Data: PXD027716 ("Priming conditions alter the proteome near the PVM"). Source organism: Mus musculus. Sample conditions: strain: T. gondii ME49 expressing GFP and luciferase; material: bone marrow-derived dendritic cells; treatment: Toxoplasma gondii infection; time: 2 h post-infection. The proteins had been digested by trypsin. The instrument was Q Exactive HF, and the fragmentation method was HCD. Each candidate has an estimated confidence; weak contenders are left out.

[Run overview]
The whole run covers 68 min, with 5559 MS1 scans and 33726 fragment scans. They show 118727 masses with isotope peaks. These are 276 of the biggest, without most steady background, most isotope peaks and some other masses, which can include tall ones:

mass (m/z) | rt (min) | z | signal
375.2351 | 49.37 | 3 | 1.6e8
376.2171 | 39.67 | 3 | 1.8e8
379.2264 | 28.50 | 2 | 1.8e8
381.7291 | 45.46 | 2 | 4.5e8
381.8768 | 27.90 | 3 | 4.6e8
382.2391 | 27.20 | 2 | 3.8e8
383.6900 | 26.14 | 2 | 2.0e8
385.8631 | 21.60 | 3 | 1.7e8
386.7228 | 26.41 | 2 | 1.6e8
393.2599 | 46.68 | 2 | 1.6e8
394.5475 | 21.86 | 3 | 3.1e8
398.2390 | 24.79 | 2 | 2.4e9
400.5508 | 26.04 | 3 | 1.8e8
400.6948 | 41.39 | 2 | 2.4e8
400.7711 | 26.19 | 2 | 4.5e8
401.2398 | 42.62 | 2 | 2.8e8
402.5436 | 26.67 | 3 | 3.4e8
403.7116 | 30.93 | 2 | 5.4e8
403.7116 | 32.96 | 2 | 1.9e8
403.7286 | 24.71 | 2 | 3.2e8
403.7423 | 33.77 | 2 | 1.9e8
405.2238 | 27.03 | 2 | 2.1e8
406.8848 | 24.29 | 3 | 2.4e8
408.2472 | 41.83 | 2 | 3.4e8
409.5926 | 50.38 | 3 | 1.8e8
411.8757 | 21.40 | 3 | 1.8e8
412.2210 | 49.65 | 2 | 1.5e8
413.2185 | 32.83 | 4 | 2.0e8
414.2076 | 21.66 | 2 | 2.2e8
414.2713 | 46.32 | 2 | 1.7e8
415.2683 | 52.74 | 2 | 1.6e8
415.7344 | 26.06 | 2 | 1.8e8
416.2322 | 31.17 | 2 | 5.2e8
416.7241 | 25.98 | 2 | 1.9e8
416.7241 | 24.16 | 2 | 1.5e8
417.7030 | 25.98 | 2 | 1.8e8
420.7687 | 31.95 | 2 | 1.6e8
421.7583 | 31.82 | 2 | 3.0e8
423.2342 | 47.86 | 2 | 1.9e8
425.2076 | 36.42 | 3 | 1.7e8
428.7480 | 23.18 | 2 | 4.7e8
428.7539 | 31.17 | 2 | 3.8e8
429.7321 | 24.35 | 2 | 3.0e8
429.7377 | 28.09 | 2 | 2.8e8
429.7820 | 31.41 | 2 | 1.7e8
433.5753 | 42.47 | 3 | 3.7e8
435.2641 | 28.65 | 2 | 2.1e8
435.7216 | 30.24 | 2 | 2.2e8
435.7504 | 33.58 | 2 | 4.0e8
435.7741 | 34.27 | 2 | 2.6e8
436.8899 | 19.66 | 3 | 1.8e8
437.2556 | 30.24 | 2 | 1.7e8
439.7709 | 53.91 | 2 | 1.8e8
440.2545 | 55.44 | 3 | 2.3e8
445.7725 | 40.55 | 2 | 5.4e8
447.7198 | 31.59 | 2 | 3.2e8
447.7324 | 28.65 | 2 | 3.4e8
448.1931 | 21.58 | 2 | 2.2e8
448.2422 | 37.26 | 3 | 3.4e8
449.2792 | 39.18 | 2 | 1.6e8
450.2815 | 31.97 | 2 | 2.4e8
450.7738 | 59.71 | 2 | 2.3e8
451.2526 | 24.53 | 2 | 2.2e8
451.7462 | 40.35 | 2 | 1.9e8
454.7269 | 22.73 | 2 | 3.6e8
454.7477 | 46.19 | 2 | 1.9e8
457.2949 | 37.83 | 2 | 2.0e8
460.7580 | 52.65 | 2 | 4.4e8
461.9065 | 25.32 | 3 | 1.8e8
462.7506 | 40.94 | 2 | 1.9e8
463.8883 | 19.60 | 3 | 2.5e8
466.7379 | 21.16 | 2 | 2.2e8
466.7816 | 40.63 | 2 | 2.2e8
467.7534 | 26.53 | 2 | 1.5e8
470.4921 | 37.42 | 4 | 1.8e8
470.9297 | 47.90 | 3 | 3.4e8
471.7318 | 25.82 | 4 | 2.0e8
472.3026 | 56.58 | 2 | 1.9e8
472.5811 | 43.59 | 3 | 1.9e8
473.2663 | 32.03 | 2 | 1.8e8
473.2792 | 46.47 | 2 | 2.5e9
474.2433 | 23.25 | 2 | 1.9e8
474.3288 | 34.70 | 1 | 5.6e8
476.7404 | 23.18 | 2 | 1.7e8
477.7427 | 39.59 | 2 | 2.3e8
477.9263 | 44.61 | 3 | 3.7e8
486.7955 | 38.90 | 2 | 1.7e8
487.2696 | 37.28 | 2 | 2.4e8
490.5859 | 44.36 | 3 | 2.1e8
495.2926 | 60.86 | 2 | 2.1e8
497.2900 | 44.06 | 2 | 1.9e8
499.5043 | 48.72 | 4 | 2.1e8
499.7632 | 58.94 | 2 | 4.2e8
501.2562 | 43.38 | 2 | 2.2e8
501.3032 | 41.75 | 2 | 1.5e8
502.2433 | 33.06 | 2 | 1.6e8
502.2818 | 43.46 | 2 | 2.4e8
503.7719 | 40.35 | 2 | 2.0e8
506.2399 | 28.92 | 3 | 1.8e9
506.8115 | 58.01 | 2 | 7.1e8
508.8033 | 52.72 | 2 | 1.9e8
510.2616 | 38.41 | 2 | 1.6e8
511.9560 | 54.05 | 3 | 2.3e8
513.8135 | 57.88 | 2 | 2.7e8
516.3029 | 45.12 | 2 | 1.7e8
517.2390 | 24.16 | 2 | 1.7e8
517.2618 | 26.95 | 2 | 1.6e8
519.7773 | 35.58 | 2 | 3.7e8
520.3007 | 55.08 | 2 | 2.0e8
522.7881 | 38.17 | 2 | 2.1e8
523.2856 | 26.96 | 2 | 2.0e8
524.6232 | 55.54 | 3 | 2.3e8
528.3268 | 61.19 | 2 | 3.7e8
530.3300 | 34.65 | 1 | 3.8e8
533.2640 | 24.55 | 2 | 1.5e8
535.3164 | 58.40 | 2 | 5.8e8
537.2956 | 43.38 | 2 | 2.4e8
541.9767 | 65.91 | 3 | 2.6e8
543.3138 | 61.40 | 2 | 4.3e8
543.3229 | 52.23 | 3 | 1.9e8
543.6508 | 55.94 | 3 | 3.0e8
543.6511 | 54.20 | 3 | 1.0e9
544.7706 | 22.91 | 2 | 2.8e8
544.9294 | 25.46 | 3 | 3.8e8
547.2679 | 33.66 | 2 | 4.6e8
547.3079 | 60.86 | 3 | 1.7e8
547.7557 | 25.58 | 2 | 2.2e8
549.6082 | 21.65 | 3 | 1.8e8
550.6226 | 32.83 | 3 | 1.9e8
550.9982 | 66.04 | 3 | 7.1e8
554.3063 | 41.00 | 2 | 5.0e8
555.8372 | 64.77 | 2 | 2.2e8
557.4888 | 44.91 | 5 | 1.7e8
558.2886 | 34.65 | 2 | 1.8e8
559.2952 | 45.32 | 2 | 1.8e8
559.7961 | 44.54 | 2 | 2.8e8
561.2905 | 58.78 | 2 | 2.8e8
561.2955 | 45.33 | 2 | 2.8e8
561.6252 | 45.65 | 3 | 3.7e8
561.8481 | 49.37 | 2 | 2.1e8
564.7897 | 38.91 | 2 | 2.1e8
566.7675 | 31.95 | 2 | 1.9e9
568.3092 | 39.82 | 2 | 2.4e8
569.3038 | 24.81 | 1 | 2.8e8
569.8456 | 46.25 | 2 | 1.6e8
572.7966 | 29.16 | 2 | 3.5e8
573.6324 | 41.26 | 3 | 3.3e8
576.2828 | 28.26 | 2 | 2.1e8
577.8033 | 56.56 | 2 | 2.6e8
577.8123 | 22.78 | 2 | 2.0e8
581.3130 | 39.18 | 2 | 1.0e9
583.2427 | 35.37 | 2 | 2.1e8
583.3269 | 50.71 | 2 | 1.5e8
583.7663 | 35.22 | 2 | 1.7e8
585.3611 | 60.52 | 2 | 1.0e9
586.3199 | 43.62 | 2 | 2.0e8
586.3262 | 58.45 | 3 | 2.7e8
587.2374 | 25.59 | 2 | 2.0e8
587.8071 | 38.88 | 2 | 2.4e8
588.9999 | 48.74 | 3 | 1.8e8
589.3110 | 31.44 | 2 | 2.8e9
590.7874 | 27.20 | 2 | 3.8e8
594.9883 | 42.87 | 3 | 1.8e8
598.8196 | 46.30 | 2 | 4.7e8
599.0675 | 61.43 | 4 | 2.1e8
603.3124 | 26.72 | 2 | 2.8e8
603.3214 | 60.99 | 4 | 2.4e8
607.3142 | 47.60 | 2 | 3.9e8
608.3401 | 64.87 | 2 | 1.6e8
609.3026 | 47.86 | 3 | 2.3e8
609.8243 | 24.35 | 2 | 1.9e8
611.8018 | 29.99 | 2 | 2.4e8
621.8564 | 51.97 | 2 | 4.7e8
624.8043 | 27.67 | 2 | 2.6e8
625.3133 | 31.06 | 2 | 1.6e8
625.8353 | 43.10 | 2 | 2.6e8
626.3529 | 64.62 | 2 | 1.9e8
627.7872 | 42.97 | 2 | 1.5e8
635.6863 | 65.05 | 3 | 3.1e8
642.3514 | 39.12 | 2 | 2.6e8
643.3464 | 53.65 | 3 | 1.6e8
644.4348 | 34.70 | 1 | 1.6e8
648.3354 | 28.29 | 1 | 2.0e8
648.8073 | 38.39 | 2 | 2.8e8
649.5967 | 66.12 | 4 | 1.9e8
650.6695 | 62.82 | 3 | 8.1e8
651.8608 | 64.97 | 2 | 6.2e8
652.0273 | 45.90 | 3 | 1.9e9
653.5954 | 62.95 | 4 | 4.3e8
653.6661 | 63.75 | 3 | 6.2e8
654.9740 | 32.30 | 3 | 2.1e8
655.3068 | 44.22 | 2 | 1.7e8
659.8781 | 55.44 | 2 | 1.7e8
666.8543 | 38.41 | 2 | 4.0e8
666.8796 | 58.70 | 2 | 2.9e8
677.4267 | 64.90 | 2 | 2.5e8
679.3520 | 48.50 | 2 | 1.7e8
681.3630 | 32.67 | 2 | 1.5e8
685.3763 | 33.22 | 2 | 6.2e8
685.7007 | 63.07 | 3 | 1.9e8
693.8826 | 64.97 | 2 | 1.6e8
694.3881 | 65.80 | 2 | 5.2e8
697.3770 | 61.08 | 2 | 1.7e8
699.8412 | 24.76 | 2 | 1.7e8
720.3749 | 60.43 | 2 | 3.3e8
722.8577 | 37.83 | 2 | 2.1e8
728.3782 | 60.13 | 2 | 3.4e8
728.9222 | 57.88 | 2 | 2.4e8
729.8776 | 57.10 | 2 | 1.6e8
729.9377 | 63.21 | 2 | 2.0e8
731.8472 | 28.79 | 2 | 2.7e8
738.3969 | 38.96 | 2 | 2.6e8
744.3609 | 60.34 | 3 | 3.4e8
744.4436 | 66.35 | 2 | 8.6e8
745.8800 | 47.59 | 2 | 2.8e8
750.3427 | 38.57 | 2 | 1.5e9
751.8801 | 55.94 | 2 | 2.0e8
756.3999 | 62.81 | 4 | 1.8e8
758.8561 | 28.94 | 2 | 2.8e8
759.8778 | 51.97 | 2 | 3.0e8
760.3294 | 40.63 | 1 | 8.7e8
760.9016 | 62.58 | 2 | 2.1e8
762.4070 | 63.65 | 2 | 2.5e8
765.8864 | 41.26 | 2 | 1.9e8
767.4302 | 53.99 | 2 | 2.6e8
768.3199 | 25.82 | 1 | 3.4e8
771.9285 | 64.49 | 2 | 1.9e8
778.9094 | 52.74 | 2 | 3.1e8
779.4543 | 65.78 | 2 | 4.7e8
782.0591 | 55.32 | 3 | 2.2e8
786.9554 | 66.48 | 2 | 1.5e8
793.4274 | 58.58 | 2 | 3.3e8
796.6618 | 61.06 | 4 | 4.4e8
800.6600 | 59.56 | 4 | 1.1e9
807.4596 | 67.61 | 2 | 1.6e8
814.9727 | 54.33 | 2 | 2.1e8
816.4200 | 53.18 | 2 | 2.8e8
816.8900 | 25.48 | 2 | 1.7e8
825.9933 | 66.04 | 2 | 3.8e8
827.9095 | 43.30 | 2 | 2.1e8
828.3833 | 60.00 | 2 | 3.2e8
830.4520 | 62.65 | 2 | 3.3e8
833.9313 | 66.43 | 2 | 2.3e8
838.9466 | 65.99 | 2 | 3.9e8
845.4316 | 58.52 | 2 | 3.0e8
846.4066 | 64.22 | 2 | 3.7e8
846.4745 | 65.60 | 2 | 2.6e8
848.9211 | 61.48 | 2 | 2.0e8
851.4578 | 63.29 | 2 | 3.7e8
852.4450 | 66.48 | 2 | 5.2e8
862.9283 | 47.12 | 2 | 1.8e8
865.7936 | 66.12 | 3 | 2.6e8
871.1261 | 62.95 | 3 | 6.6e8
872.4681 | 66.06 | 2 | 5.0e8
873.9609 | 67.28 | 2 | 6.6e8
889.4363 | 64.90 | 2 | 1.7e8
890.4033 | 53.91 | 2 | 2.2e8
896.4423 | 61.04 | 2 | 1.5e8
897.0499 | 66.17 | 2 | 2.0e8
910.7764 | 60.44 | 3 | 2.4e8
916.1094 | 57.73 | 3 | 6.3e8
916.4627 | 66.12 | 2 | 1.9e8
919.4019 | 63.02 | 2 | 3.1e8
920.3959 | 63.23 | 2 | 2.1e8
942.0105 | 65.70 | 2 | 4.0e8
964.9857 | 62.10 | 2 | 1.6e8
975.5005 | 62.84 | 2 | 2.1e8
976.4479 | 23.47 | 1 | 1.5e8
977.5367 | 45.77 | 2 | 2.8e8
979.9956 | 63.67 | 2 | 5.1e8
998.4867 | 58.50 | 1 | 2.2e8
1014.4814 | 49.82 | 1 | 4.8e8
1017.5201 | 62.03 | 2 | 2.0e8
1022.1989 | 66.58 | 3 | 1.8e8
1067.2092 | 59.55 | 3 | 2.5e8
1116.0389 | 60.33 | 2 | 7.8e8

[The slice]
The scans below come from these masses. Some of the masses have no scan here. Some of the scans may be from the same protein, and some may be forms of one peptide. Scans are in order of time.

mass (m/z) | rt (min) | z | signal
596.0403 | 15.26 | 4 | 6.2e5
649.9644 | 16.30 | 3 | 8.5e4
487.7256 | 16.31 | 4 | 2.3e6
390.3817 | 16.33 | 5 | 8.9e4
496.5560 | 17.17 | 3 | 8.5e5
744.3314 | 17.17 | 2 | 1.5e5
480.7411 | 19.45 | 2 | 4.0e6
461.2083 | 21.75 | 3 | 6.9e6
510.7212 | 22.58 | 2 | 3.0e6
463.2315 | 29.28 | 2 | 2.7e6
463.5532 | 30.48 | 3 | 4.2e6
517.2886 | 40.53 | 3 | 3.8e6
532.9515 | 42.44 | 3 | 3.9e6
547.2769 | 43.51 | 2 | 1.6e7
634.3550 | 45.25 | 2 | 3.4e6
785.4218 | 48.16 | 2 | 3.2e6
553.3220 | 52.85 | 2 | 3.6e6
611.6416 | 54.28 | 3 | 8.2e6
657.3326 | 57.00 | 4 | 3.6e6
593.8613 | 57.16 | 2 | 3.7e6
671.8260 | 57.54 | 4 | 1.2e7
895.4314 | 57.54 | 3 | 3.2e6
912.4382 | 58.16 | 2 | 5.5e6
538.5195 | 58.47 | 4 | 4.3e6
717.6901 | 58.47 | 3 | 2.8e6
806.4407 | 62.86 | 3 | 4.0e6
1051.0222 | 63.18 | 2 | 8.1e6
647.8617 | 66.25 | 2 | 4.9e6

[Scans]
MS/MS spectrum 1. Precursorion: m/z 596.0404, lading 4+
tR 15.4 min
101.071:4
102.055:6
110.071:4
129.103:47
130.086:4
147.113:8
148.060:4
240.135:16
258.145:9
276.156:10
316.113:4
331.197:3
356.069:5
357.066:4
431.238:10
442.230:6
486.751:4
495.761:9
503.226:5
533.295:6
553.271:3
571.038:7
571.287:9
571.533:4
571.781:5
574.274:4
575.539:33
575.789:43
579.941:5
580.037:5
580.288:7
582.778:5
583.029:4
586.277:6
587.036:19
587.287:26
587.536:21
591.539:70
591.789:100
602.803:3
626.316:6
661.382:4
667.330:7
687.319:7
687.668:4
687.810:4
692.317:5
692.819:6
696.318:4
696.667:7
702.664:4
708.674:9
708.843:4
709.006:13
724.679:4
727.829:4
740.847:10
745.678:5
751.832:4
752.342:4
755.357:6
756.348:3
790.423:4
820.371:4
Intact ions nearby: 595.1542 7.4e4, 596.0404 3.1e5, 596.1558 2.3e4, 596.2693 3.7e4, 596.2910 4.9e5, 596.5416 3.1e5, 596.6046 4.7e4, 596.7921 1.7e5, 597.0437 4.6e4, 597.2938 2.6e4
Interpreted peaks: none
Top candidate: none found

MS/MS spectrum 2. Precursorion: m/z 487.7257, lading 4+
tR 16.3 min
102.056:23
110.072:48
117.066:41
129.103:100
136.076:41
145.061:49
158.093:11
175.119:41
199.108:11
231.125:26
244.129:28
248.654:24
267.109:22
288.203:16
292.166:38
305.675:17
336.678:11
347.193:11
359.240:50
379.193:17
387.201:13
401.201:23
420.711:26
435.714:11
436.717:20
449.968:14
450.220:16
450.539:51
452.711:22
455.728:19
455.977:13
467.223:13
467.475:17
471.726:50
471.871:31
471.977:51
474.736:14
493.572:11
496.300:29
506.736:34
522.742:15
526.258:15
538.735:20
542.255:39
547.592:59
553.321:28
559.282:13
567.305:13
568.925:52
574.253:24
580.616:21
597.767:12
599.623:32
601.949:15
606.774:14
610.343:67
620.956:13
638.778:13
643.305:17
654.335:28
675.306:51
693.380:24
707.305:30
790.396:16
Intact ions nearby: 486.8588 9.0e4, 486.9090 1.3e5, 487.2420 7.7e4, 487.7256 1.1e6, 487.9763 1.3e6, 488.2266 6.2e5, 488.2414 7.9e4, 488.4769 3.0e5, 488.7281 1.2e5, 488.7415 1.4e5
Interpreted peaks:
- 175.119: y1 +R
- 288.203: y2 +I
- 359.240: y3 +A
- 496.300: y4 +H
- 248.654: y4^2
- 553.321: y5 +G
- 610.343: y6 +G
- 305.675: y6^2
- 379.193: y7^2 +M[+15.9949]
- 452.711: y8^2 +M[+15.9949]
- 538.735: y10^2 +GD
- 574.253: y11^2 +A
- 638.778: y12^2 +E
- 707.305: y13^2 +H
- 471.871: y13^3
- 568.925: y15^3 +YK
- 601.949: y16^3 +V
- 620.956: y17^3 +G
- 145.061: b2 +SG
- 244.129: b3 +V
- 336.678: b6^2 +YKH
- 401.201: b7^2 +E
- 436.717: b8^2 +A
- 522.742: b10^2 +GD
- 158.093: y1-17
- 693.380: y7-64
- 347.193: y7-64^2
- 420.711: y8-64^2
- 506.736: y10-64^2
- 542.255: y11-64^2
- 606.774: y12-64^2
- 675.306: y13-64^2
- 654.335: b6-18
- 117.066: a2
- 471.726: parent-64^4
- 267.109: int HE
- 292.166: int YK
- 102.056: E immonium
- 110.072: H immonium
- 136.076: Y immonium
- 471.977: parent-64^4 isotope
Top candidate: SGVYKHEAGDM[+15.9949]M[+15.9949]GGHAIR (high)

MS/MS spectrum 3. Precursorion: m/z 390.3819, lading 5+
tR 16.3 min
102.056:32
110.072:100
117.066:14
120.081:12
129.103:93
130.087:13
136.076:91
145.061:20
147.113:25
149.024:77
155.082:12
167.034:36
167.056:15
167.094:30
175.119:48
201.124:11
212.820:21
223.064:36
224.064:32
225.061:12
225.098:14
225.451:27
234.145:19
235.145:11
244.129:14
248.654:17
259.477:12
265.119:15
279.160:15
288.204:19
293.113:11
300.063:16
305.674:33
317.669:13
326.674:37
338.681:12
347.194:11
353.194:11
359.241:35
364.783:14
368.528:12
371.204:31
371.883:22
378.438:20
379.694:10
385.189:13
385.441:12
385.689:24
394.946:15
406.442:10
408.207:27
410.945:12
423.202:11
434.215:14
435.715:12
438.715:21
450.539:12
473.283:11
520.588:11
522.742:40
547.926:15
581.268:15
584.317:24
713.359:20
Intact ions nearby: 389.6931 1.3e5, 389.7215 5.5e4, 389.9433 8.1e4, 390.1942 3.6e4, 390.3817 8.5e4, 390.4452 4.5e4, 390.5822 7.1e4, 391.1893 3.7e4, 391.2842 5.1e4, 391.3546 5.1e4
Same neutral mass as scan 2, in a different charge state and at about the same time. Shared peaks include that scan's b2, b3, b10^2, y1, y2, y3, y4^2 and y6^2.
Interpreted peaks:
- 175.119: y1 +R
- 288.204: y2 +I
- 359.241: y3 +A
- 248.654: y4^2 +H
- 305.674: y6^2 +GG
- 145.061: b2 +SG
- 244.129: b3 +V
- 522.742: b10^2
- 117.066: a2
- 102.056: E immonium
- 110.072: H immonium
- 136.076: Y immonium
Top candidate: SGVYKHEAGDM[+15.9949]M[+15.9949]GGHAIR (fairly high)

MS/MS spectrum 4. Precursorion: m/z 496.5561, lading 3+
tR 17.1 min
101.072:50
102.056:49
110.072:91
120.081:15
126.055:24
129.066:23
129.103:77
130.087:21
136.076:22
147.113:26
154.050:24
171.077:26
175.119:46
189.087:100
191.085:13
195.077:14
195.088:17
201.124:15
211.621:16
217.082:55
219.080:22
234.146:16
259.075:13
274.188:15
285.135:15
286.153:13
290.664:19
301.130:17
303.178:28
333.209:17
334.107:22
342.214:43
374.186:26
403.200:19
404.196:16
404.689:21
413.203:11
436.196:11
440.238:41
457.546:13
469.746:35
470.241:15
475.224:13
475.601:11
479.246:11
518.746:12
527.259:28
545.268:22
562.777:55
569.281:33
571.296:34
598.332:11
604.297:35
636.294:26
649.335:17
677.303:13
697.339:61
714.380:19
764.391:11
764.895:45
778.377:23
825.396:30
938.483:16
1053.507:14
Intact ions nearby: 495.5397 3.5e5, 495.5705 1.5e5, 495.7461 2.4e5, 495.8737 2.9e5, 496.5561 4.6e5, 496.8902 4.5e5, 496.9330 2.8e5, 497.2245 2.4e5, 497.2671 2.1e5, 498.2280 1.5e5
Interpreted peaks:
- 175.119: y1 +R
- 303.178: y2 +Q
- 440.238: y3 +H
- 569.281: y4 +E
- 697.339: y5 +Q
- 825.396: y6 +Q
- 413.203: y6^2
- 938.483: y7 +L
- 469.746: y7^2
- 1053.507: y8 +D
- 527.259: y8^2
- 562.777: y9^2 +A
- 636.294: y10^2 +M[+15.9949]
- 217.082: b2 +SE
- 286.153: y2-17
- 404.196: y6-18^2
- 404.689: y6-17^2
- 518.746: y8-17^2
- 604.297: y10-64^2
- 189.087: a2
- 475.224: parent-64^3
- 191.085: int M[+15.9949]A-28
- 219.080: int M[+15.9949]A
- 334.107: int M[+15.9949]AD
- 101.072: Q immonium
- 102.056: E immonium
- 110.072: H immonium
Top candidate: SEM[+15.9949]ADLQQEHQR (high)

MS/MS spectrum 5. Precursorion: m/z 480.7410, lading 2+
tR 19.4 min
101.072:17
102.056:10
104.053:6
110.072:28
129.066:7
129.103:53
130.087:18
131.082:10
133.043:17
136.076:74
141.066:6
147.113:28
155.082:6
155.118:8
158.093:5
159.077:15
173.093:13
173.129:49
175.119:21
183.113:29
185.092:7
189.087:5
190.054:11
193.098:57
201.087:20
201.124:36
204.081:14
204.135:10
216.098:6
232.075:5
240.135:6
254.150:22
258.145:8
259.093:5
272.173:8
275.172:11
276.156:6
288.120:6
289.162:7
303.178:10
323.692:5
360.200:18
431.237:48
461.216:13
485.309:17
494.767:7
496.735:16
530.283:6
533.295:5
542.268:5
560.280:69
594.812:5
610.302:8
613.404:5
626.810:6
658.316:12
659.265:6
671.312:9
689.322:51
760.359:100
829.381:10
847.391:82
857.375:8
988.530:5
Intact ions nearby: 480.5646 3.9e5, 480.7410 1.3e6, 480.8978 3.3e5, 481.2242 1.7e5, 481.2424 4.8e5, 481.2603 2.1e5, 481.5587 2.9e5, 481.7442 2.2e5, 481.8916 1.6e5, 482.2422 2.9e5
Interpreted peaks:
- 175.119: y1 +R
- 289.162: y2 +N
- 360.200: y3 +A
- 431.237: y4 +A
- 560.280: y5 +E
- 689.322: y6 +E
- 760.359: y7 +A
- 847.391: y8 +S
- 201.124: b2 +LS
- 158.093: y1-17
- 542.268: y5-18
- 671.312: y6-18
- 829.381: y8-18
- 183.113: b2-18
- 254.150: b3-18
- 173.129: a2
- 131.082: int SA-28
- 141.066: int SA-18
- 159.077: int SA
- 173.093: int AE-28
- 201.087: int AE
- 259.093: int EE
- 288.120: int SAE
- 102.056: E immonium
Top candidate: LSAEEAANR (high)

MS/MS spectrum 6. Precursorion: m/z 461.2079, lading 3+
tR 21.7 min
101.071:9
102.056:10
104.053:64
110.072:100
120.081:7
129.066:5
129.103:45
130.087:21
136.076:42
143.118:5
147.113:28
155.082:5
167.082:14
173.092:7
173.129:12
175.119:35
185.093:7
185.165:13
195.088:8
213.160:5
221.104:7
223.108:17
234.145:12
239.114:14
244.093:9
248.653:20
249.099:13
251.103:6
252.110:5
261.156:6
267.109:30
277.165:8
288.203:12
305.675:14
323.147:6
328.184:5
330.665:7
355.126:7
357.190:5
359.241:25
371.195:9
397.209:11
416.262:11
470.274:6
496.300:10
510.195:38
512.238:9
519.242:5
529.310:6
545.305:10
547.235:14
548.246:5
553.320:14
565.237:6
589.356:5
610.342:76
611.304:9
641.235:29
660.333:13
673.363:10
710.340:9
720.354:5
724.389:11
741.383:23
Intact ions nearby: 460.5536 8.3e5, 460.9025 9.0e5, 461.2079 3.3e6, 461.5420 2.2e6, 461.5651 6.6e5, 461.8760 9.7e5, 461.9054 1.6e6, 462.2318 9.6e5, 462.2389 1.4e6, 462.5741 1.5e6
Compared with scan 3, the neutral mass is about 566.27 Da lighter. The peaks in common include scan 3's y1, y2, y3, y4^2 and y6^2.
Interpreted peaks:
- 175.119: y1 +R
- 288.203: y2 +I
- 359.241: y3 +A
- 496.300: y4 +H
- 248.653: y4^2
- 553.320: y5 +G
- 277.165: y5^2
- 610.342: y6 +G
- 305.675: y6^2
- 741.383: y7 +M
- 371.195: y7^2
- 267.109: b2 +HE
- 510.195: b5 +AGD
- 641.235: b6 +M
- 249.099: b2-18
- 239.114: a2
- 101.071: int AG-28
- 129.066: int AG
- 195.088: int GH
- 244.093: int AGD
- 252.110: int GGH
- 323.147: int GGHA
- 102.056: E immonium
- 104.053: M immonium
- 110.072: H immonium
Top candidate: HEAGDMMGGHAIR (high)

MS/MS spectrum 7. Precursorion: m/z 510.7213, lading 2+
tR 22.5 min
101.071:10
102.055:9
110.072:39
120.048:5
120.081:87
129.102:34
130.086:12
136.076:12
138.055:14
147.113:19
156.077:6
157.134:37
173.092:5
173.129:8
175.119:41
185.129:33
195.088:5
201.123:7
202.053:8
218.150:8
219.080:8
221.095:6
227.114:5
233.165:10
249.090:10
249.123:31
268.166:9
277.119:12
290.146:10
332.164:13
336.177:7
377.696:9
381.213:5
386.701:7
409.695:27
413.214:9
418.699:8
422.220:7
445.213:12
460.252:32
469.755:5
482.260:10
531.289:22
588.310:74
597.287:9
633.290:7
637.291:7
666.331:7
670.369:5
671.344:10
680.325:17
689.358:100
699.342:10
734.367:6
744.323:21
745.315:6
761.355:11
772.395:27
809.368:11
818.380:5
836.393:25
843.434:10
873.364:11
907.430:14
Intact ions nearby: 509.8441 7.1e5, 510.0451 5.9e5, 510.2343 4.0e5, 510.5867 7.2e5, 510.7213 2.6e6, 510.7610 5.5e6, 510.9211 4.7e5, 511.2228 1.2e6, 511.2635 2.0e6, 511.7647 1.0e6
Interpreted peaks:
- 147.113: y1 +K
- 218.150: y2 +A
- 381.213: y3 +Y
- 482.260: y4 +T
- 597.287: y5 +D
- 744.323: y6 +M[+15.9949]
- 873.364: y7 +E
- 277.119: b2 +FE
- 129.102: y1-18
- 130.086: y1-17
- 201.123: y2-17
- 680.325: y6-64
- 809.368: y7-64
- 249.123: a2
- 102.055: E immonium
- 120.081: F immonium
- 136.076: Y immonium
Top candidate: FEM[+15.9949]DTYAK (high)
Probably mixed in: LAM[+15.9949]TGAGIDR, charge 2, m/z 510.76; its peaks: y1 175.119, b2 185.129, y2 290.146, b3 332.164, y4 460.252, y5 531.289, y6 588.310, y7 689.358, y8 836.393, y9 907.430

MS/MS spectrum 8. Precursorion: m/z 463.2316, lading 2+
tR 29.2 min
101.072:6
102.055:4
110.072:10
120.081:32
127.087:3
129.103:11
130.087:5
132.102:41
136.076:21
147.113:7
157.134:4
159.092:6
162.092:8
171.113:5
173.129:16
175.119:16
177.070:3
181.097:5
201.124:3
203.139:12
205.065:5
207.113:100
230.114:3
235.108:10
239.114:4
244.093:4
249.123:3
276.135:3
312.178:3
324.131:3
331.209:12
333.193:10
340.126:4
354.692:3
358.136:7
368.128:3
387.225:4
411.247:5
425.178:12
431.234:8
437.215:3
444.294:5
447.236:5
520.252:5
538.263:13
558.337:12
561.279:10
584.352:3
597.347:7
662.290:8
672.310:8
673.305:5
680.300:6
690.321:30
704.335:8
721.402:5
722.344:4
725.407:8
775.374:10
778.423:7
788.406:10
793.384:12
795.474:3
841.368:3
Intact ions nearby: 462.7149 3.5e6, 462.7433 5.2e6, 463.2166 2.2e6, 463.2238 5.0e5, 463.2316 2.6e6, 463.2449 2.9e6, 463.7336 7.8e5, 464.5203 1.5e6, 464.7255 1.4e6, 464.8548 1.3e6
Interpreted peaks:
- 175.119: y1 +R
- 331.209: y3 +GV
- 444.294: y4 +I
- 558.337: y5 +N
- 721.402: y6 +Y
- 778.423: y7 +G
- 205.065: b2 +M[+15.9949]G
- 368.128: b3 +Y
- 177.070: a2
- 431.234: parent-64^2
- 136.076: Y immonium
Top candidate: M[+15.9949]GYNIGVR (fairly high)

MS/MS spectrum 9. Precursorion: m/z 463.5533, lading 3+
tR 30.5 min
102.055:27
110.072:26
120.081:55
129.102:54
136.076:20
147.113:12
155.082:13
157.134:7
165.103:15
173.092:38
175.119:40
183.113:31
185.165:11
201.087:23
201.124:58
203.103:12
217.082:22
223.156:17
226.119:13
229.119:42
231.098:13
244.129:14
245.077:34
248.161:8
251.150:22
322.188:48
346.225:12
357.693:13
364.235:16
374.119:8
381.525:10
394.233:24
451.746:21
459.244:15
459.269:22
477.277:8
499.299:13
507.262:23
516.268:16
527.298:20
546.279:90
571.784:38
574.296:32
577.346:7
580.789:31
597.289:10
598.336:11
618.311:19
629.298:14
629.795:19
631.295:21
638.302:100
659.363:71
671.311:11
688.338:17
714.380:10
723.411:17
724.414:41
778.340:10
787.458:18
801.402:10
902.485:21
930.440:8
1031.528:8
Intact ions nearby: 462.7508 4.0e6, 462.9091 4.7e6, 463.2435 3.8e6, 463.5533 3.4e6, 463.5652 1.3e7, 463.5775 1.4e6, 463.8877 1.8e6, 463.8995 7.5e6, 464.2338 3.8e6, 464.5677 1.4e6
Interpreted peaks:
- 175.119: y1 +R
- 322.188: y2 +F
- 631.295: y5 +GHD
- 801.402: y7 +GI
- 930.440: y8 +E
- 229.119: b2 +VE
- 201.124: a2
- 102.055: E immonium
- 110.072: H immonium
- 120.081: F immonium
Top candidate: VETEEGIGHDFR (high)
Probably mixed in: LDEEDKLSHFR, charge 3, m/z 463.57; its peaks: y3 459.244, y4 546.279, y5 659.363, y6 787.458, y7 902.485, y8 1031.528

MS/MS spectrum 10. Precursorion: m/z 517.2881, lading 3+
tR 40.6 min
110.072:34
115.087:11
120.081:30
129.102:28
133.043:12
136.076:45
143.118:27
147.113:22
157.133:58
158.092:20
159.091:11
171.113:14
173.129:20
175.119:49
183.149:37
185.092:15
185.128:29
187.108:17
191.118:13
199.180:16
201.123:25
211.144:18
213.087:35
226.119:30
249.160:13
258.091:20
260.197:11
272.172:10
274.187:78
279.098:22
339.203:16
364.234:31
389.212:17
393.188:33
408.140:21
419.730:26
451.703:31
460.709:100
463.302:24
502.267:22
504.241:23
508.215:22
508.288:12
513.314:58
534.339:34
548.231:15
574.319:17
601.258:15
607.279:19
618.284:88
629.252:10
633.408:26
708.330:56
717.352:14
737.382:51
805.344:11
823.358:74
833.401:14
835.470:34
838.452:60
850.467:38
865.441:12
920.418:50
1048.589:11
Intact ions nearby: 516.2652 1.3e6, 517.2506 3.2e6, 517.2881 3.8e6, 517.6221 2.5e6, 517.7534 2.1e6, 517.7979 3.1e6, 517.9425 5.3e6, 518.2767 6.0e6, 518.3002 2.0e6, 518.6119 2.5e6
Interpreted peaks:
- 175.119: y1 +R
- 838.452: y7
- 419.730: y7^2
- 1048.589: y9 +PI
- 226.119: b2 +PQ
- 339.203: b3 +L
- 502.267: b4 +Y
- 158.092: y1-17
- 110.072: H immonium
- 136.076: Y immonium
Top candidate: PQLYPIPSHTQLR (low)

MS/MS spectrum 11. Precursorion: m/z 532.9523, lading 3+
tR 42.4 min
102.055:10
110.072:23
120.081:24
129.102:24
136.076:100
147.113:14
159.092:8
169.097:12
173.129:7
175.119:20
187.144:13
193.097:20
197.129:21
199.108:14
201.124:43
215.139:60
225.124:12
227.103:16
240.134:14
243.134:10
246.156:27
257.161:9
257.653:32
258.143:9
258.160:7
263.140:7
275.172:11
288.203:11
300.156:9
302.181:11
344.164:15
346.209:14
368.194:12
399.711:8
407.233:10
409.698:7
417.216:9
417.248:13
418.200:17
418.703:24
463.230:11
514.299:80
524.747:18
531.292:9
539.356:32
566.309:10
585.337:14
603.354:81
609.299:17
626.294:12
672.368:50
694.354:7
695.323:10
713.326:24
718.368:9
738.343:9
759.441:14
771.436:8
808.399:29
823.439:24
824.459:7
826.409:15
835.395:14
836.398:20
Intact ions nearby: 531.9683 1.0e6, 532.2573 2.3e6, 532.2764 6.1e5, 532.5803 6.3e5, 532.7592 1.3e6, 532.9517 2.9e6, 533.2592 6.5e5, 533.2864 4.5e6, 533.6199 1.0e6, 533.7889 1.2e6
Interpreted peaks:
- 147.113: y1 +K
- 275.172: y2 +Q
- 346.209: y3 +A
- 417.248: y4 +A
- 514.299: y5 +P
- 257.653: y5^2
- 585.337: y6 +A
- 672.368: y7 +S
- 771.436: y8 +V
- 463.230: b4
- 626.294: b5 +Y
- 713.326: b6 +S
- 826.409: b7 +I
- 129.102: y1-18
- 257.161: y2-18
- 258.143: y2-17
- 808.399: b7-18
- 240.134: int APA
- 368.194: int PAAQ
- 110.072: H immonium
- 136.076: Y immonium
Top candidate: DPLHYSIVSAPAAQK (high)

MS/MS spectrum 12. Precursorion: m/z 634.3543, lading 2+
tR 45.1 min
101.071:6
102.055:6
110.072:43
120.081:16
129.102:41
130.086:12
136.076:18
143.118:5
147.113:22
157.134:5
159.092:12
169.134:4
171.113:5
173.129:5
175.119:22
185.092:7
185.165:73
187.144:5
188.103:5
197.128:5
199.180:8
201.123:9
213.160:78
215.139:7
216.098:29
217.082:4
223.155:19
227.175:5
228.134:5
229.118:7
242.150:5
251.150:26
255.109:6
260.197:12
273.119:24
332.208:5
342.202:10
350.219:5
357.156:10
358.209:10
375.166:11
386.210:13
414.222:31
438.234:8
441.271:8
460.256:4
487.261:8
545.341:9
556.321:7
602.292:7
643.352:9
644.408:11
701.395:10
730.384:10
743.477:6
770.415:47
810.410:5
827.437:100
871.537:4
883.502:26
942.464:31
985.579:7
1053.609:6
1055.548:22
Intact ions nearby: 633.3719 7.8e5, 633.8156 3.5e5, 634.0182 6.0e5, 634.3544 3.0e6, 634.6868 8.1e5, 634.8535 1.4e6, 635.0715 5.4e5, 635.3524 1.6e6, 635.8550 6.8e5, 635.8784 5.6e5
Interpreted peaks:
- 175.119: y1 +R
- 556.321: y5
- 643.352: y6 +S
- 730.384: y7 +S
- 827.437: y8 +P
- 414.222: y8^2
- 942.464: y9 +D
- 1055.548: y10 +I
- 213.160: b2 +VL
- 441.271: b4 +ID
- 810.410: y8-17
- 185.165: a2
- 143.118: int GL-28
- 171.113: int GL
- 185.092: int PS
- 199.180: int LI-28
- 201.123: int ID-28
- 227.175: int LI
- 229.118: int ID
- 342.202: int LID
Top candidate: VLIDPSSGLPNR (high)

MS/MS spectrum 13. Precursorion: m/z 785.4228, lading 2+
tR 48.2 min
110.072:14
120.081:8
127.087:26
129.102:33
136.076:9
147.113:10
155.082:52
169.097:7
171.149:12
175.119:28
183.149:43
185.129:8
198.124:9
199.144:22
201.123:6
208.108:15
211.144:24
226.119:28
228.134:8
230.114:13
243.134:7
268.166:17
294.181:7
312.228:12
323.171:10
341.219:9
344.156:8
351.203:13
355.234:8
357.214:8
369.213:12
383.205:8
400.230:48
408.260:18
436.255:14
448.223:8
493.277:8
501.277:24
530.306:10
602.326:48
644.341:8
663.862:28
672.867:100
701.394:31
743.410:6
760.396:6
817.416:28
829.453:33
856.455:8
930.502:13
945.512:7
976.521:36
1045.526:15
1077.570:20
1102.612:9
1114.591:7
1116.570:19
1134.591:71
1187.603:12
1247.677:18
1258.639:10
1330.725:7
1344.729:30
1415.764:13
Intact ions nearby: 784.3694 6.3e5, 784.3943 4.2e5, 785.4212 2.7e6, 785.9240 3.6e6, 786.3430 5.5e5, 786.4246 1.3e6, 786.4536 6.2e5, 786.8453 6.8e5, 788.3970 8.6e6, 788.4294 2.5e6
Interpreted peaks:
- 175.119: y1 +R
- 400.230: y3 +PQ
- 501.277: y4 +T
- 602.326: y5 +T
- 701.394: y6 +V
- 829.453: y7 +Q
- 976.521: y8 +F
- 1077.570: y9 +T
- 1134.591: y10 +G
- 1247.677: y11 +L
- 1344.729: y12 +P
- 672.867: y12^2
- 1415.764: y13 +A
- 155.082: b2 +GP
- 226.119: b3 +A
- 323.171: b4 +P
- 436.255: b5 +L
- 493.277: b6 +G
- 383.205: y3-17
- 1116.570: y10-18
- 663.862: y12-18^2
- 208.108: b3-18
- 127.087: a2
- 198.124: a3
- 408.260: a5
- 169.097: int PA
- 183.149: int PL-28
- 201.123: int VT
- 211.144: int PL
- 228.134: int QV
- 268.166: int PLG
- 369.213: int PLGT
- 644.341: int PLGTFQ
- 120.081: F immonium
Top candidate: GPAPLGTFQVTTPQR (high)

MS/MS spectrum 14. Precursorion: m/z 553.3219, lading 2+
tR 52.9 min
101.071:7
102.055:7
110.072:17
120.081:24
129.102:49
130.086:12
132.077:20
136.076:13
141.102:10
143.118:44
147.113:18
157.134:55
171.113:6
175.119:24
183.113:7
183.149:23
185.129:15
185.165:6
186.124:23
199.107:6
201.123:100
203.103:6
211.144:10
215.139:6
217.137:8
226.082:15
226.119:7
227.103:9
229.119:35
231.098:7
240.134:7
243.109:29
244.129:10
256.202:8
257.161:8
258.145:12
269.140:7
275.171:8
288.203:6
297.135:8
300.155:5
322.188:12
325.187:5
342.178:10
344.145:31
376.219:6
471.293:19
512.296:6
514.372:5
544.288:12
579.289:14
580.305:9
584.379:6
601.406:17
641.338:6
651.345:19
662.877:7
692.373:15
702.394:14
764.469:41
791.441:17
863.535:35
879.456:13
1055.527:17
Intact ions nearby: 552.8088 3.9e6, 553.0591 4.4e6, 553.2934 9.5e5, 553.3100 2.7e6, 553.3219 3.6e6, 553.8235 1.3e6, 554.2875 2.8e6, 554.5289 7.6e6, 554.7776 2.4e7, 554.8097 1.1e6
Interpreted peaks:
- 175.119: y1 +R
- 288.203: y2 +L
- 514.372: y4 +LL
- 601.406: y5 +S
- 764.469: y6 +Y
- 863.535: y7 +V
- 243.109: b2 +NQ
- 342.178: b3 +V
- 584.379: y5-17
- 226.082: b2-17
- 101.071: Q immonium
- 136.076: Y immonium
Top candidate: NQVYSLLLR (high)
Probably mixed in: DLDIAGFTQK, charge 2, m/z 554.29; its peaks: y1 147.113, b2 229.119, y2 275.171, b3 344.145, y3 376.219, y5 580.305, y6 651.345, y8 879.456

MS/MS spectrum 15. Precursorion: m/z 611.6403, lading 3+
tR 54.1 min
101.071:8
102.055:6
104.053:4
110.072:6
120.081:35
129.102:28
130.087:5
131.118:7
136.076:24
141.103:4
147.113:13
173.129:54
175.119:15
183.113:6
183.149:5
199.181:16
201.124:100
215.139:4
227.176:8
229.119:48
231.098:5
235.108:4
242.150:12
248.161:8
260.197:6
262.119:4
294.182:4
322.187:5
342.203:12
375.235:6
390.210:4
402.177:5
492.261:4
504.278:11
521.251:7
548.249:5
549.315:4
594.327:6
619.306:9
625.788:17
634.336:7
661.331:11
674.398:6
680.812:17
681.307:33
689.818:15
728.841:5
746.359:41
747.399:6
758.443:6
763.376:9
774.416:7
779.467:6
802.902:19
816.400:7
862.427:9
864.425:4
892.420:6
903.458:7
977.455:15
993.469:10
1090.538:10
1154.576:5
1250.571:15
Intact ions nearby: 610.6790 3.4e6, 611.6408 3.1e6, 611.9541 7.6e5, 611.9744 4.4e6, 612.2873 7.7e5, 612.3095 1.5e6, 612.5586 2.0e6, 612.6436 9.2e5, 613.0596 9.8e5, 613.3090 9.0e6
Interpreted peaks:
- 175.119: y1 +R
- 375.235: y3 +SI
- 504.278: y4 +E
- 619.306: y5 +D
- 747.399: y6 +K
- 862.427: y7 +D
- 977.455: y8 +D
- 1090.538: y9 +L
- 1250.571: y10 +C[+57.0215]
- 625.788: y10^2
- 689.818: y11^2 +Q
- 746.359: y12^2 +L
- 802.902: y13^2 +I
- 229.119: b2 +DL
- 342.203: b3 +I
- 680.812: y11-18^2
- 681.307: y11-17^2
- 201.124: a2
- 199.181: int LI-28
- 227.176: int LI
- 242.150: int LQ
- 101.071: Q immonium
- 102.055: E immonium
Top candidate: DLILQC[+57.0215]LDDKDESIR (high)

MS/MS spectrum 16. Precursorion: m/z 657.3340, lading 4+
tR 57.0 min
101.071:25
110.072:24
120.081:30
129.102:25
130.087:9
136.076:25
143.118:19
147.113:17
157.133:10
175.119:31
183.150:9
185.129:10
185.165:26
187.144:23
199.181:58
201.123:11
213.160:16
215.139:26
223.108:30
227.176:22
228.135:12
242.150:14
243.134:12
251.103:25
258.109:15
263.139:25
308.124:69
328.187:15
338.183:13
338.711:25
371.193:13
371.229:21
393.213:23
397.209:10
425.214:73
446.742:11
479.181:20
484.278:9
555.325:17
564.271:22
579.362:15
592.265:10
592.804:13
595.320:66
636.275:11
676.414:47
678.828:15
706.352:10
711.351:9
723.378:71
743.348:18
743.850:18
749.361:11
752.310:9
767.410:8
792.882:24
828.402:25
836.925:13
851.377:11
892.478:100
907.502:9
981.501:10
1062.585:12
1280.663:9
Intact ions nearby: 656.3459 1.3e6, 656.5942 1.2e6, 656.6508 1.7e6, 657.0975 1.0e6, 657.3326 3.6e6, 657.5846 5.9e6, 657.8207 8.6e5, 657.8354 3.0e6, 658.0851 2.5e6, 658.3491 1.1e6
Interpreted peaks:
- 175.119: y1 +R
- 579.362: y5
- 676.414: y6 +P
- 338.711: y6^2
- 592.804: y10^2
- 678.828: y12^2 +GD
- 743.348: y13^2 +E
- 792.882: y14^2 +V
- 828.402: y15^2 +A
- 227.176: b2 +LL
- 484.278: b4 +QE
- 711.351: y13-64^2
- 199.181: a2
- 371.193: int LQE
- 101.071: Q immonium
- 110.072: H immonium
- 743.850: y13^2 isotope
Top candidate: LLQELLNM[+15.9949]AVEGDHSM[+15.9949]HPPPPIR (fairly high)

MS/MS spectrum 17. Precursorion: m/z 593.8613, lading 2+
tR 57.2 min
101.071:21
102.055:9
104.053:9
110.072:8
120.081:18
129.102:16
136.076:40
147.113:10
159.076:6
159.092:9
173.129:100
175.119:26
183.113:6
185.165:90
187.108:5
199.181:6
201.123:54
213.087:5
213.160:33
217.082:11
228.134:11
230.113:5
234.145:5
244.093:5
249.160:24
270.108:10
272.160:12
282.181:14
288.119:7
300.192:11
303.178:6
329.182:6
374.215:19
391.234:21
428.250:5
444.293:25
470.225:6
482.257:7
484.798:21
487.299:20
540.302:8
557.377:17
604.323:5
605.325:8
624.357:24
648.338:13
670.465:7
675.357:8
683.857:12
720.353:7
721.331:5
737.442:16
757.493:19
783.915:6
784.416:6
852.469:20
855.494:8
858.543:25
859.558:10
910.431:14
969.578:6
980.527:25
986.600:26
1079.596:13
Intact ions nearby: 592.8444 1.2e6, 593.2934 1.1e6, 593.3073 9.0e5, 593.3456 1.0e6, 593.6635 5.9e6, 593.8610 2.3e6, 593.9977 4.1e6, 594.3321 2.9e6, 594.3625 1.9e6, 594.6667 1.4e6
Interpreted peaks:
- 175.119: y1 +R
- 444.293: y4 +GLV
- 557.377: y5 +L
- 670.465: y6 +L
- 757.493: y7 +S
- 858.543: y8 +T
- 986.600: y9 +Q
- 201.123: b2 +TV
- 329.182: b3 +Q
- 969.578: y9-17
- 484.798: y9-18^2
- 183.113: b2-18
- 173.129: a2
- 101.071: Q immonium
Top candidate: TVQTSLLGLVR (high)
Probably mixed in: LVSLASEVQDLHLAQR, charge 3, m/z 593.66; its peaks: b2 213.160, b3 300.192, y2 303.178, y3 374.215, y4 487.299, y5 624.357, y6 737.442, y7 852.469, y8 980.527, y9 1079.596

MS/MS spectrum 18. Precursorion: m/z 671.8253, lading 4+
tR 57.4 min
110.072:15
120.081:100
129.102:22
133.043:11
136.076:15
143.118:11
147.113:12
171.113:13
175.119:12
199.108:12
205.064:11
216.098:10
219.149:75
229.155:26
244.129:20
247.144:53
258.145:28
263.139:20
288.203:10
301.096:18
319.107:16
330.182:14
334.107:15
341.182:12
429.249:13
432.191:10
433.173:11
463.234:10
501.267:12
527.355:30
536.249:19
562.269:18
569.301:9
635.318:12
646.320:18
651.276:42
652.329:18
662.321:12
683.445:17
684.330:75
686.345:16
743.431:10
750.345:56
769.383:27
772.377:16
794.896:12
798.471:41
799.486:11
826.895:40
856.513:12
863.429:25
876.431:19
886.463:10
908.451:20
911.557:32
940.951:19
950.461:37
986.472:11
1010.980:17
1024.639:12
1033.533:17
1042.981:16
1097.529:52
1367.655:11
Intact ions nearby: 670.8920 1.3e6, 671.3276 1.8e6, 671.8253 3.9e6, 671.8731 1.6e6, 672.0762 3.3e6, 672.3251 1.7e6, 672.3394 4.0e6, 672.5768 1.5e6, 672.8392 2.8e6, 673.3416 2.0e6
Interpreted peaks:
- 175.119: y1 +R
- 288.203: y2 +I
- 635.318: y5 +AEM[+15.9949]
- 772.377: y6 +H
- 986.472: y8 +DV
- 562.269: y9^2 +H
- 1367.655: y11 +PF
- 684.330: y11^2
- 769.383: y13^2 +GL
- 826.895: y14^2 +D
- 876.431: y15^2 +V
- 940.951: y16^2 +E
- 1042.981: y18^2 +GM[+15.9949]
- 244.129: b3 +SGV
- 501.267: b6 +SGI
- 652.329: y11-64^2
- 794.896: y14-64^2
- 1010.980: y18-64^2
- 258.145: int SGI
- 334.107: int GM[+15.9949]E
- 433.173: int VGM[+15.9949]E
- 110.072: H immonium
- 120.081: F immonium
Top candidate: SGVSGIVGM[+15.9949]EVDGLPFHDVHAEM[+15.9949]IR (high)

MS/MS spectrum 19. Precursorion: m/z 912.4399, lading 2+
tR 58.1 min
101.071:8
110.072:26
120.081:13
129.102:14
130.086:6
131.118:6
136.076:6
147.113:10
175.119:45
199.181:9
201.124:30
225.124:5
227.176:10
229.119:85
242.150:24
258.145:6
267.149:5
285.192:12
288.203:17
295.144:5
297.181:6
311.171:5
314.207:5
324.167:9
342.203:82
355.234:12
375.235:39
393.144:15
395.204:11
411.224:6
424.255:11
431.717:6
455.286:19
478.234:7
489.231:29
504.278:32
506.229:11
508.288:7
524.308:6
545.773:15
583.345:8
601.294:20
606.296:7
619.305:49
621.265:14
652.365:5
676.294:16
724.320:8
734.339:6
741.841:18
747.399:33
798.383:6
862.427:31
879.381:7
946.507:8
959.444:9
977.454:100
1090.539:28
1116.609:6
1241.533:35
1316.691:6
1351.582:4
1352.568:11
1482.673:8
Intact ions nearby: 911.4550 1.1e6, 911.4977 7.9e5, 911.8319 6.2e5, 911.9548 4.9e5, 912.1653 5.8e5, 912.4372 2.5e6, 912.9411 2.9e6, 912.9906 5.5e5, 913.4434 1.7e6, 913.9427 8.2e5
Compared with scan 15, the neutral mass is about 9.03 Da lighter. Recurring here: that scan's y1, y3, y4, y5, y6, y7, y8 and y9. Moved by the same mass, divided by the ion's charge: that scan's y10 to 1241.533, y10^2 to 621.265, y12^2 to 741.841, y13^2 to 798.383.
Interpreted peaks:
- 175.119: y1 +R
- 288.203: y2 +I
- 375.235: y3 +S
- 504.278: y4 +E
- 619.305: y5 +D
- 747.399: y6 +K
- 862.427: y7 +D
- 431.717: y7^2
- 977.454: y8 +D
- 489.231: y8^2
- 1090.539: y9 +L
- 545.773: y9^2
- 1241.533: y10 +C[+47.9847]
- 621.265: y10^2
- 1482.673: y12 +LQ
- 741.841: y12^2
- 798.383: y13^2 +I
- 229.119: b2 +DL
- 342.203: b3 +I
- 455.286: b4 +L
- 583.345: b5 +Q
- 734.339: b6 +C[+47.9847]
- 601.294: y5-18
- 959.444: y8-18
- 1351.582: y11-18
- 1352.568: y11-17
- 676.294: y11-18^2
- 201.124: a2
- 314.207: a3
- 199.181: int LI-28
- 227.176: int LI
- 242.150: int LQ
- 355.234: int ILQ
- 393.144: int LQC[+47.9847]
- 506.229: int ILQC[+47.9847]
- 101.071: Q immonium
Top candidate: DLILQC[+47.9847]LDDKDESIR (fairly high)

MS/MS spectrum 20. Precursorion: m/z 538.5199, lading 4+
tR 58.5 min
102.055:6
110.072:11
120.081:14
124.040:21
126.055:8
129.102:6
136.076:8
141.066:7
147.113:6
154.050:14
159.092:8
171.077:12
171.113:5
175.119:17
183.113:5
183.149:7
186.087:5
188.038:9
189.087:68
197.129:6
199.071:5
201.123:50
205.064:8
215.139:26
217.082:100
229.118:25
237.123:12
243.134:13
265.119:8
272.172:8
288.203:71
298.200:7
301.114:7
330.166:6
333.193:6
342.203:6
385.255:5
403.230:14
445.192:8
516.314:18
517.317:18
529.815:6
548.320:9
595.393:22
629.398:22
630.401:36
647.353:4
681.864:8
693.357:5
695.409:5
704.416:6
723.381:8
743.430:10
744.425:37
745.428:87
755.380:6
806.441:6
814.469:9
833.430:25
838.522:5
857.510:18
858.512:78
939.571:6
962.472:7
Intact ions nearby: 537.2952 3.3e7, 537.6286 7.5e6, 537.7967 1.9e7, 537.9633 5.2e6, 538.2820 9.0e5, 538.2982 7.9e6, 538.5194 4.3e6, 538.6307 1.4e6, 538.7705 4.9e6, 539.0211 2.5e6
Interpreted peaks:
- 175.119: y1 +R
- 288.203: y2 +I
- 548.320: y4 +PY
- 681.864: y11^2
- 755.380: y12^2 +M[+15.9949]
- 229.118: b2 +DL
- 723.381: y12-64^2
- 201.123: a2
- 110.072: H immonium
- 136.076: Y immonium
Top candidate: DLANDIM[+15.9949]TLM[+15.9949]SHTKPYIR (fairly high)
Probably mixed in: SELDLLDIR, charge 2, m/z 537.30; its peaks: b2 217.082, b3 330.166, y3 403.230, b4 445.192, y4 516.314, y5 629.398, y6 744.425, y7 857.510

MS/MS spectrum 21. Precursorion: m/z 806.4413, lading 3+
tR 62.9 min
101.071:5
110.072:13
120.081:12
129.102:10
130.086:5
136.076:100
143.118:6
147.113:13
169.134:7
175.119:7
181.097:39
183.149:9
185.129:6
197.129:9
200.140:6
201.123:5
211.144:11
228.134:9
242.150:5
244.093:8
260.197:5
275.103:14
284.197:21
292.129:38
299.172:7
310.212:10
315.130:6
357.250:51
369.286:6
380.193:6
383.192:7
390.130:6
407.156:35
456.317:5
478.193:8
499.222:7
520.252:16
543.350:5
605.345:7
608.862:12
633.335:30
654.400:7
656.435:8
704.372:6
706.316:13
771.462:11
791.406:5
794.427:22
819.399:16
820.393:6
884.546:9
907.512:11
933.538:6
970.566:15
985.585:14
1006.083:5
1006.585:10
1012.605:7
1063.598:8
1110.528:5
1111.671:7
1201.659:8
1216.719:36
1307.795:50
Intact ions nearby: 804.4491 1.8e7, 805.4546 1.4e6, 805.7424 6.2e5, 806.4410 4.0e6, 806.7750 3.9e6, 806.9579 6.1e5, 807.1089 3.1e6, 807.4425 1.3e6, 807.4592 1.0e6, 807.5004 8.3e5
Interpreted peaks:
- 147.113: y1 +K
- 260.197: y2 +L
- 357.250: y3 +P
- 456.317: y4 +V
- 543.350: y5 +S
- 656.435: y6 +L
- 771.462: y7 +D
- 884.546: y8 +I
- 1012.605: y9 +Q
- 1111.671: y10 +V
- 1307.795: y12 +PV
- 654.400: y12^2
- 970.566: y18^2
- 1006.083: y19^2 +A
- 1063.598: y20^2 +D
- 292.129: b2 +YQ
- 407.156: b3 +D
- 478.193: b4 +A
- 499.222: b9^2
- 1110.528: b10 +I
- 129.102: y1-18
- 130.086: y1-17
- 275.103: b2-17
- 390.130: b3-17
- 169.134: int PV-28
- 183.149: int IP-28
- 197.129: int PV
- 200.140: int VQ-28
- 201.123: int LS
- 211.144: int IP
- 228.134: int VQ
- 242.150: int QI
- 244.093: int QD
- 310.212: int IPV
- 315.130: int QDA
- 380.193: int EHI
- 383.192: int PGVE
- 520.252: int PGVEH
- 633.335: int PGVEHI
- 101.071: Q immonium
- 110.072: H immonium
- 136.076: Y immonium
- 1006.585: y19^2 isotope
Top candidate: YQDAPGVEHIPVVQIDLSVPLK (high)

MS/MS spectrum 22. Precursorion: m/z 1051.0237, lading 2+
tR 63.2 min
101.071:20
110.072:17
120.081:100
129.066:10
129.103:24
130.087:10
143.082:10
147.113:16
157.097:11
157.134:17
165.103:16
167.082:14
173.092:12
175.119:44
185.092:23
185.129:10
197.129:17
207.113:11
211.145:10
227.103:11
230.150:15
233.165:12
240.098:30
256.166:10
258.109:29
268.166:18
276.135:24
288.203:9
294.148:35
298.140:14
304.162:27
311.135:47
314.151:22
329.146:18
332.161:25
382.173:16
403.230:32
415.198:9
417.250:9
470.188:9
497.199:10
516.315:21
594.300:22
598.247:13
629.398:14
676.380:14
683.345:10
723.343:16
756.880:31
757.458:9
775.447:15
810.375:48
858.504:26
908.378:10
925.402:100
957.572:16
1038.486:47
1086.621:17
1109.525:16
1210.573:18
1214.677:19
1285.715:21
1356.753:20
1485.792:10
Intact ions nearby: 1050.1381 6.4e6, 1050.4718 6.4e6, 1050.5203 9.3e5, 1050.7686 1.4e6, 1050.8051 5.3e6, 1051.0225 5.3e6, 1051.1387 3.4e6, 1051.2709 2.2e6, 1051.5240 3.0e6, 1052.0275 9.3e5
Interpreted peaks:
- 175.119: y1 +R
- 304.162: y2 +E
- 403.230: y3 +V
- 516.315: y4 +L
- 629.398: y5 +L
- 757.458: y6 +Q
- 858.504: y7 +T
- 957.572: y8 +V
- 1086.621: y9 +E
- 1214.677: y10 +Q
- 1285.715: y11 +A
- 1356.753: y12 +A
- 1485.792: y13 +E
- 258.109: b2 +EQ
- 329.146: b3 +A
- 240.098: b2-18
- 311.135: b3-18
- 382.173: b4-18
- 497.199: b5-18
- 598.247: b6-18
- 101.071: Q immonium
Top candidate: EQAADTEAAQEVTQLLVER (high)

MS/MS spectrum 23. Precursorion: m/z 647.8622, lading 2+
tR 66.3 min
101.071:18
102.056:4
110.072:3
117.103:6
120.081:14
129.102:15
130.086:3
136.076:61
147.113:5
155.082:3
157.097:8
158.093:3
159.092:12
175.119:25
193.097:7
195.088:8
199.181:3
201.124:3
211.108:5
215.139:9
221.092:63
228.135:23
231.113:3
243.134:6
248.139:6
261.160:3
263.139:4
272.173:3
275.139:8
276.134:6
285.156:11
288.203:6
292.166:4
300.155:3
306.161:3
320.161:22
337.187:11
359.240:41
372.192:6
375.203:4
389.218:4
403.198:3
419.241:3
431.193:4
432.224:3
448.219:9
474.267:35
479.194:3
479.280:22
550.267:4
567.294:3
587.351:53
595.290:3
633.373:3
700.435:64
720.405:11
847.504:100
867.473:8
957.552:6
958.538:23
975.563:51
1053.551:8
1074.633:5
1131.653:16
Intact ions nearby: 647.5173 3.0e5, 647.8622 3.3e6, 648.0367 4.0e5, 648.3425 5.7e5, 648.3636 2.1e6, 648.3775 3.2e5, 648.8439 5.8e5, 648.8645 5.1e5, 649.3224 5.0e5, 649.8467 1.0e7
Interpreted peaks:
- 175.119: y1 +R
- 288.203: y2 +L
- 359.240: y3 +A
- 474.267: y4 +D
- 587.351: y5 +L
- 700.435: y6 +L
- 847.504: y7 +F
- 975.563: y8 +Q
- 1074.633: y9 +V
- 1131.653: y10 +G
- 221.092: b2 +YG
- 320.161: b3 +V
- 448.219: b4 +Q
- 595.290: b5 +F
- 158.093: y1-17
- 957.552: y8-18
- 958.538: y8-17
- 479.280: y8-18^2
- 431.193: b4-17
- 193.097: a2
- 292.166: a3
- 567.294: a5
- 129.102: int GV-28
- 157.097: int GV
- 228.135: int VQ
- 248.139: int QF-28
- 261.160: int FL
- 276.134: int QF
- 285.156: int GVQ
- 300.155: int LDA
- 375.203: int VQF
- 389.218: int QFL
- 432.224: int GVQF
- 101.071: Q immonium
- 120.081: F immonium
- 136.076: Y immonium
Top candidate: YGVQFLLDALR (high)

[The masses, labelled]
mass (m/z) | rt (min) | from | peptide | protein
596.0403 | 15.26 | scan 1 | no label | -
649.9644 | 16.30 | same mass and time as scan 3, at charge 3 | SGVYKHEAGDM[+15.9949]M[+15.9949]GGHAIR | Ctsb
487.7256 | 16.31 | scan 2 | SGVYKHEAGDM[+15.9949]M[+15.9949]GGHAIR | Ctsb
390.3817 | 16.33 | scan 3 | SGVYKHEAGDM[+15.9949]M[+15.9949]GGHAIR | Ctsb
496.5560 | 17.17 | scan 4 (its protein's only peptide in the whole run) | SEM[+15.9949]ADLQQEHQR | Kif3a (rests on one peptide)
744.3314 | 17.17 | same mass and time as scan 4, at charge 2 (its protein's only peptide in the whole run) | SEM[+15.9949]ADLQQEHQR | Kif3a (rests on one peptide)
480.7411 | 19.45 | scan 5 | LSAEEAANR | Nbeal2
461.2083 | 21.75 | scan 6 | HEAGDMMGGHAIR | Ctsb
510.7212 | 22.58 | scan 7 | FEM[+15.9949]DTYAK | Nbeal2
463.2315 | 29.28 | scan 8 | M[+15.9949]GYNIGVR | Trappc3
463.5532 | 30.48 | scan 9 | VETEEGIGHDFR | Nbeal2
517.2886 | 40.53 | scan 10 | PQLYPIPSHTQLR (uncertain) | Nbeal2, if the peptide is right
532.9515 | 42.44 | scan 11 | DPLHYSIVSAPAAQK | Dglucy
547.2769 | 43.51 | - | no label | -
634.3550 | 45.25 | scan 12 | VLIDPSSGLPNR | Psmf1
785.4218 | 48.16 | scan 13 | GPAPLGTFQVTTPQR | Lbr
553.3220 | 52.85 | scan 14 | NQVYSLLLR | Nbeal2
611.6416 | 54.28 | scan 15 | DLILQC[+57.0215]LDDKDESIR | Ap3d1
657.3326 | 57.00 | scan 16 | LLQELLNM[+15.9949]AVEGDHSM[+15.9949]HPPPPIR | Nbeal2
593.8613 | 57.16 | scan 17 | TVQTSLLGLVR | Nbeal2
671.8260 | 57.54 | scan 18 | SGVSGIVGM[+15.9949]EVDGLPFHDVHAEM[+15.9949]IR | Dglucy
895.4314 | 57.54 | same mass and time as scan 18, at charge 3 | SGVSGIVGM[+15.9949]EVDGLPFHDVHAEM[+15.9949]IR | Dglucy
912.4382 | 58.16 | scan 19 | DLILQC[+47.9847]LDDKDESIR | Ap3d1
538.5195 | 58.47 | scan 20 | DLANDIM[+15.9949]TLM[+15.9949]SHTKPYIR | Ap3d1
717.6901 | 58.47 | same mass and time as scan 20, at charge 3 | DLANDIM[+15.9949]TLM[+15.9949]SHTKPYIR | Ap3d1
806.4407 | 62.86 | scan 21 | YQDAPGVEHIPVVQIDLSVPLK | Ap3d1
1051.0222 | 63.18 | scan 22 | EQAADTEAAQEVTQLLVER | Ap3d1
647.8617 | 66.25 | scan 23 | YGVQFLLDALR | Nbeal2

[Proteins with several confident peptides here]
- Scans 2, 3 and 6: 2 peptides of Cathepsin B (Ctsb, P10605). These scans cover residues 264-281 of its 339 residues.
- Scans 5, 7, 9, 14, 16, 17 and 23: 7 peptides of Neurobeachin-like protein 2 (Nbeal2, Q6ZQA0). These scans cover residues 424-446, 1059-1069, 1087-1097, 1713-1720, 1944-1955, 2021-2029 and 2334-2342 of its 2742 residues. Scan 10 may belong here too.
- Scans 11 and 18: 2 peptides of D-glutamate cyclase, mitochondrial (Dglucy, Q8BH86). These scans cover residues 281-295 and 583-607 of its 617 residues.
- Scans 15, 19, 20, 21 and 22: 4 peptides of AP-3 complex subunit delta-1 (Ap3d1, O54774). These scans cover residues 146-163, 343-357, 538-556 and 693-714 of its 1199 residues.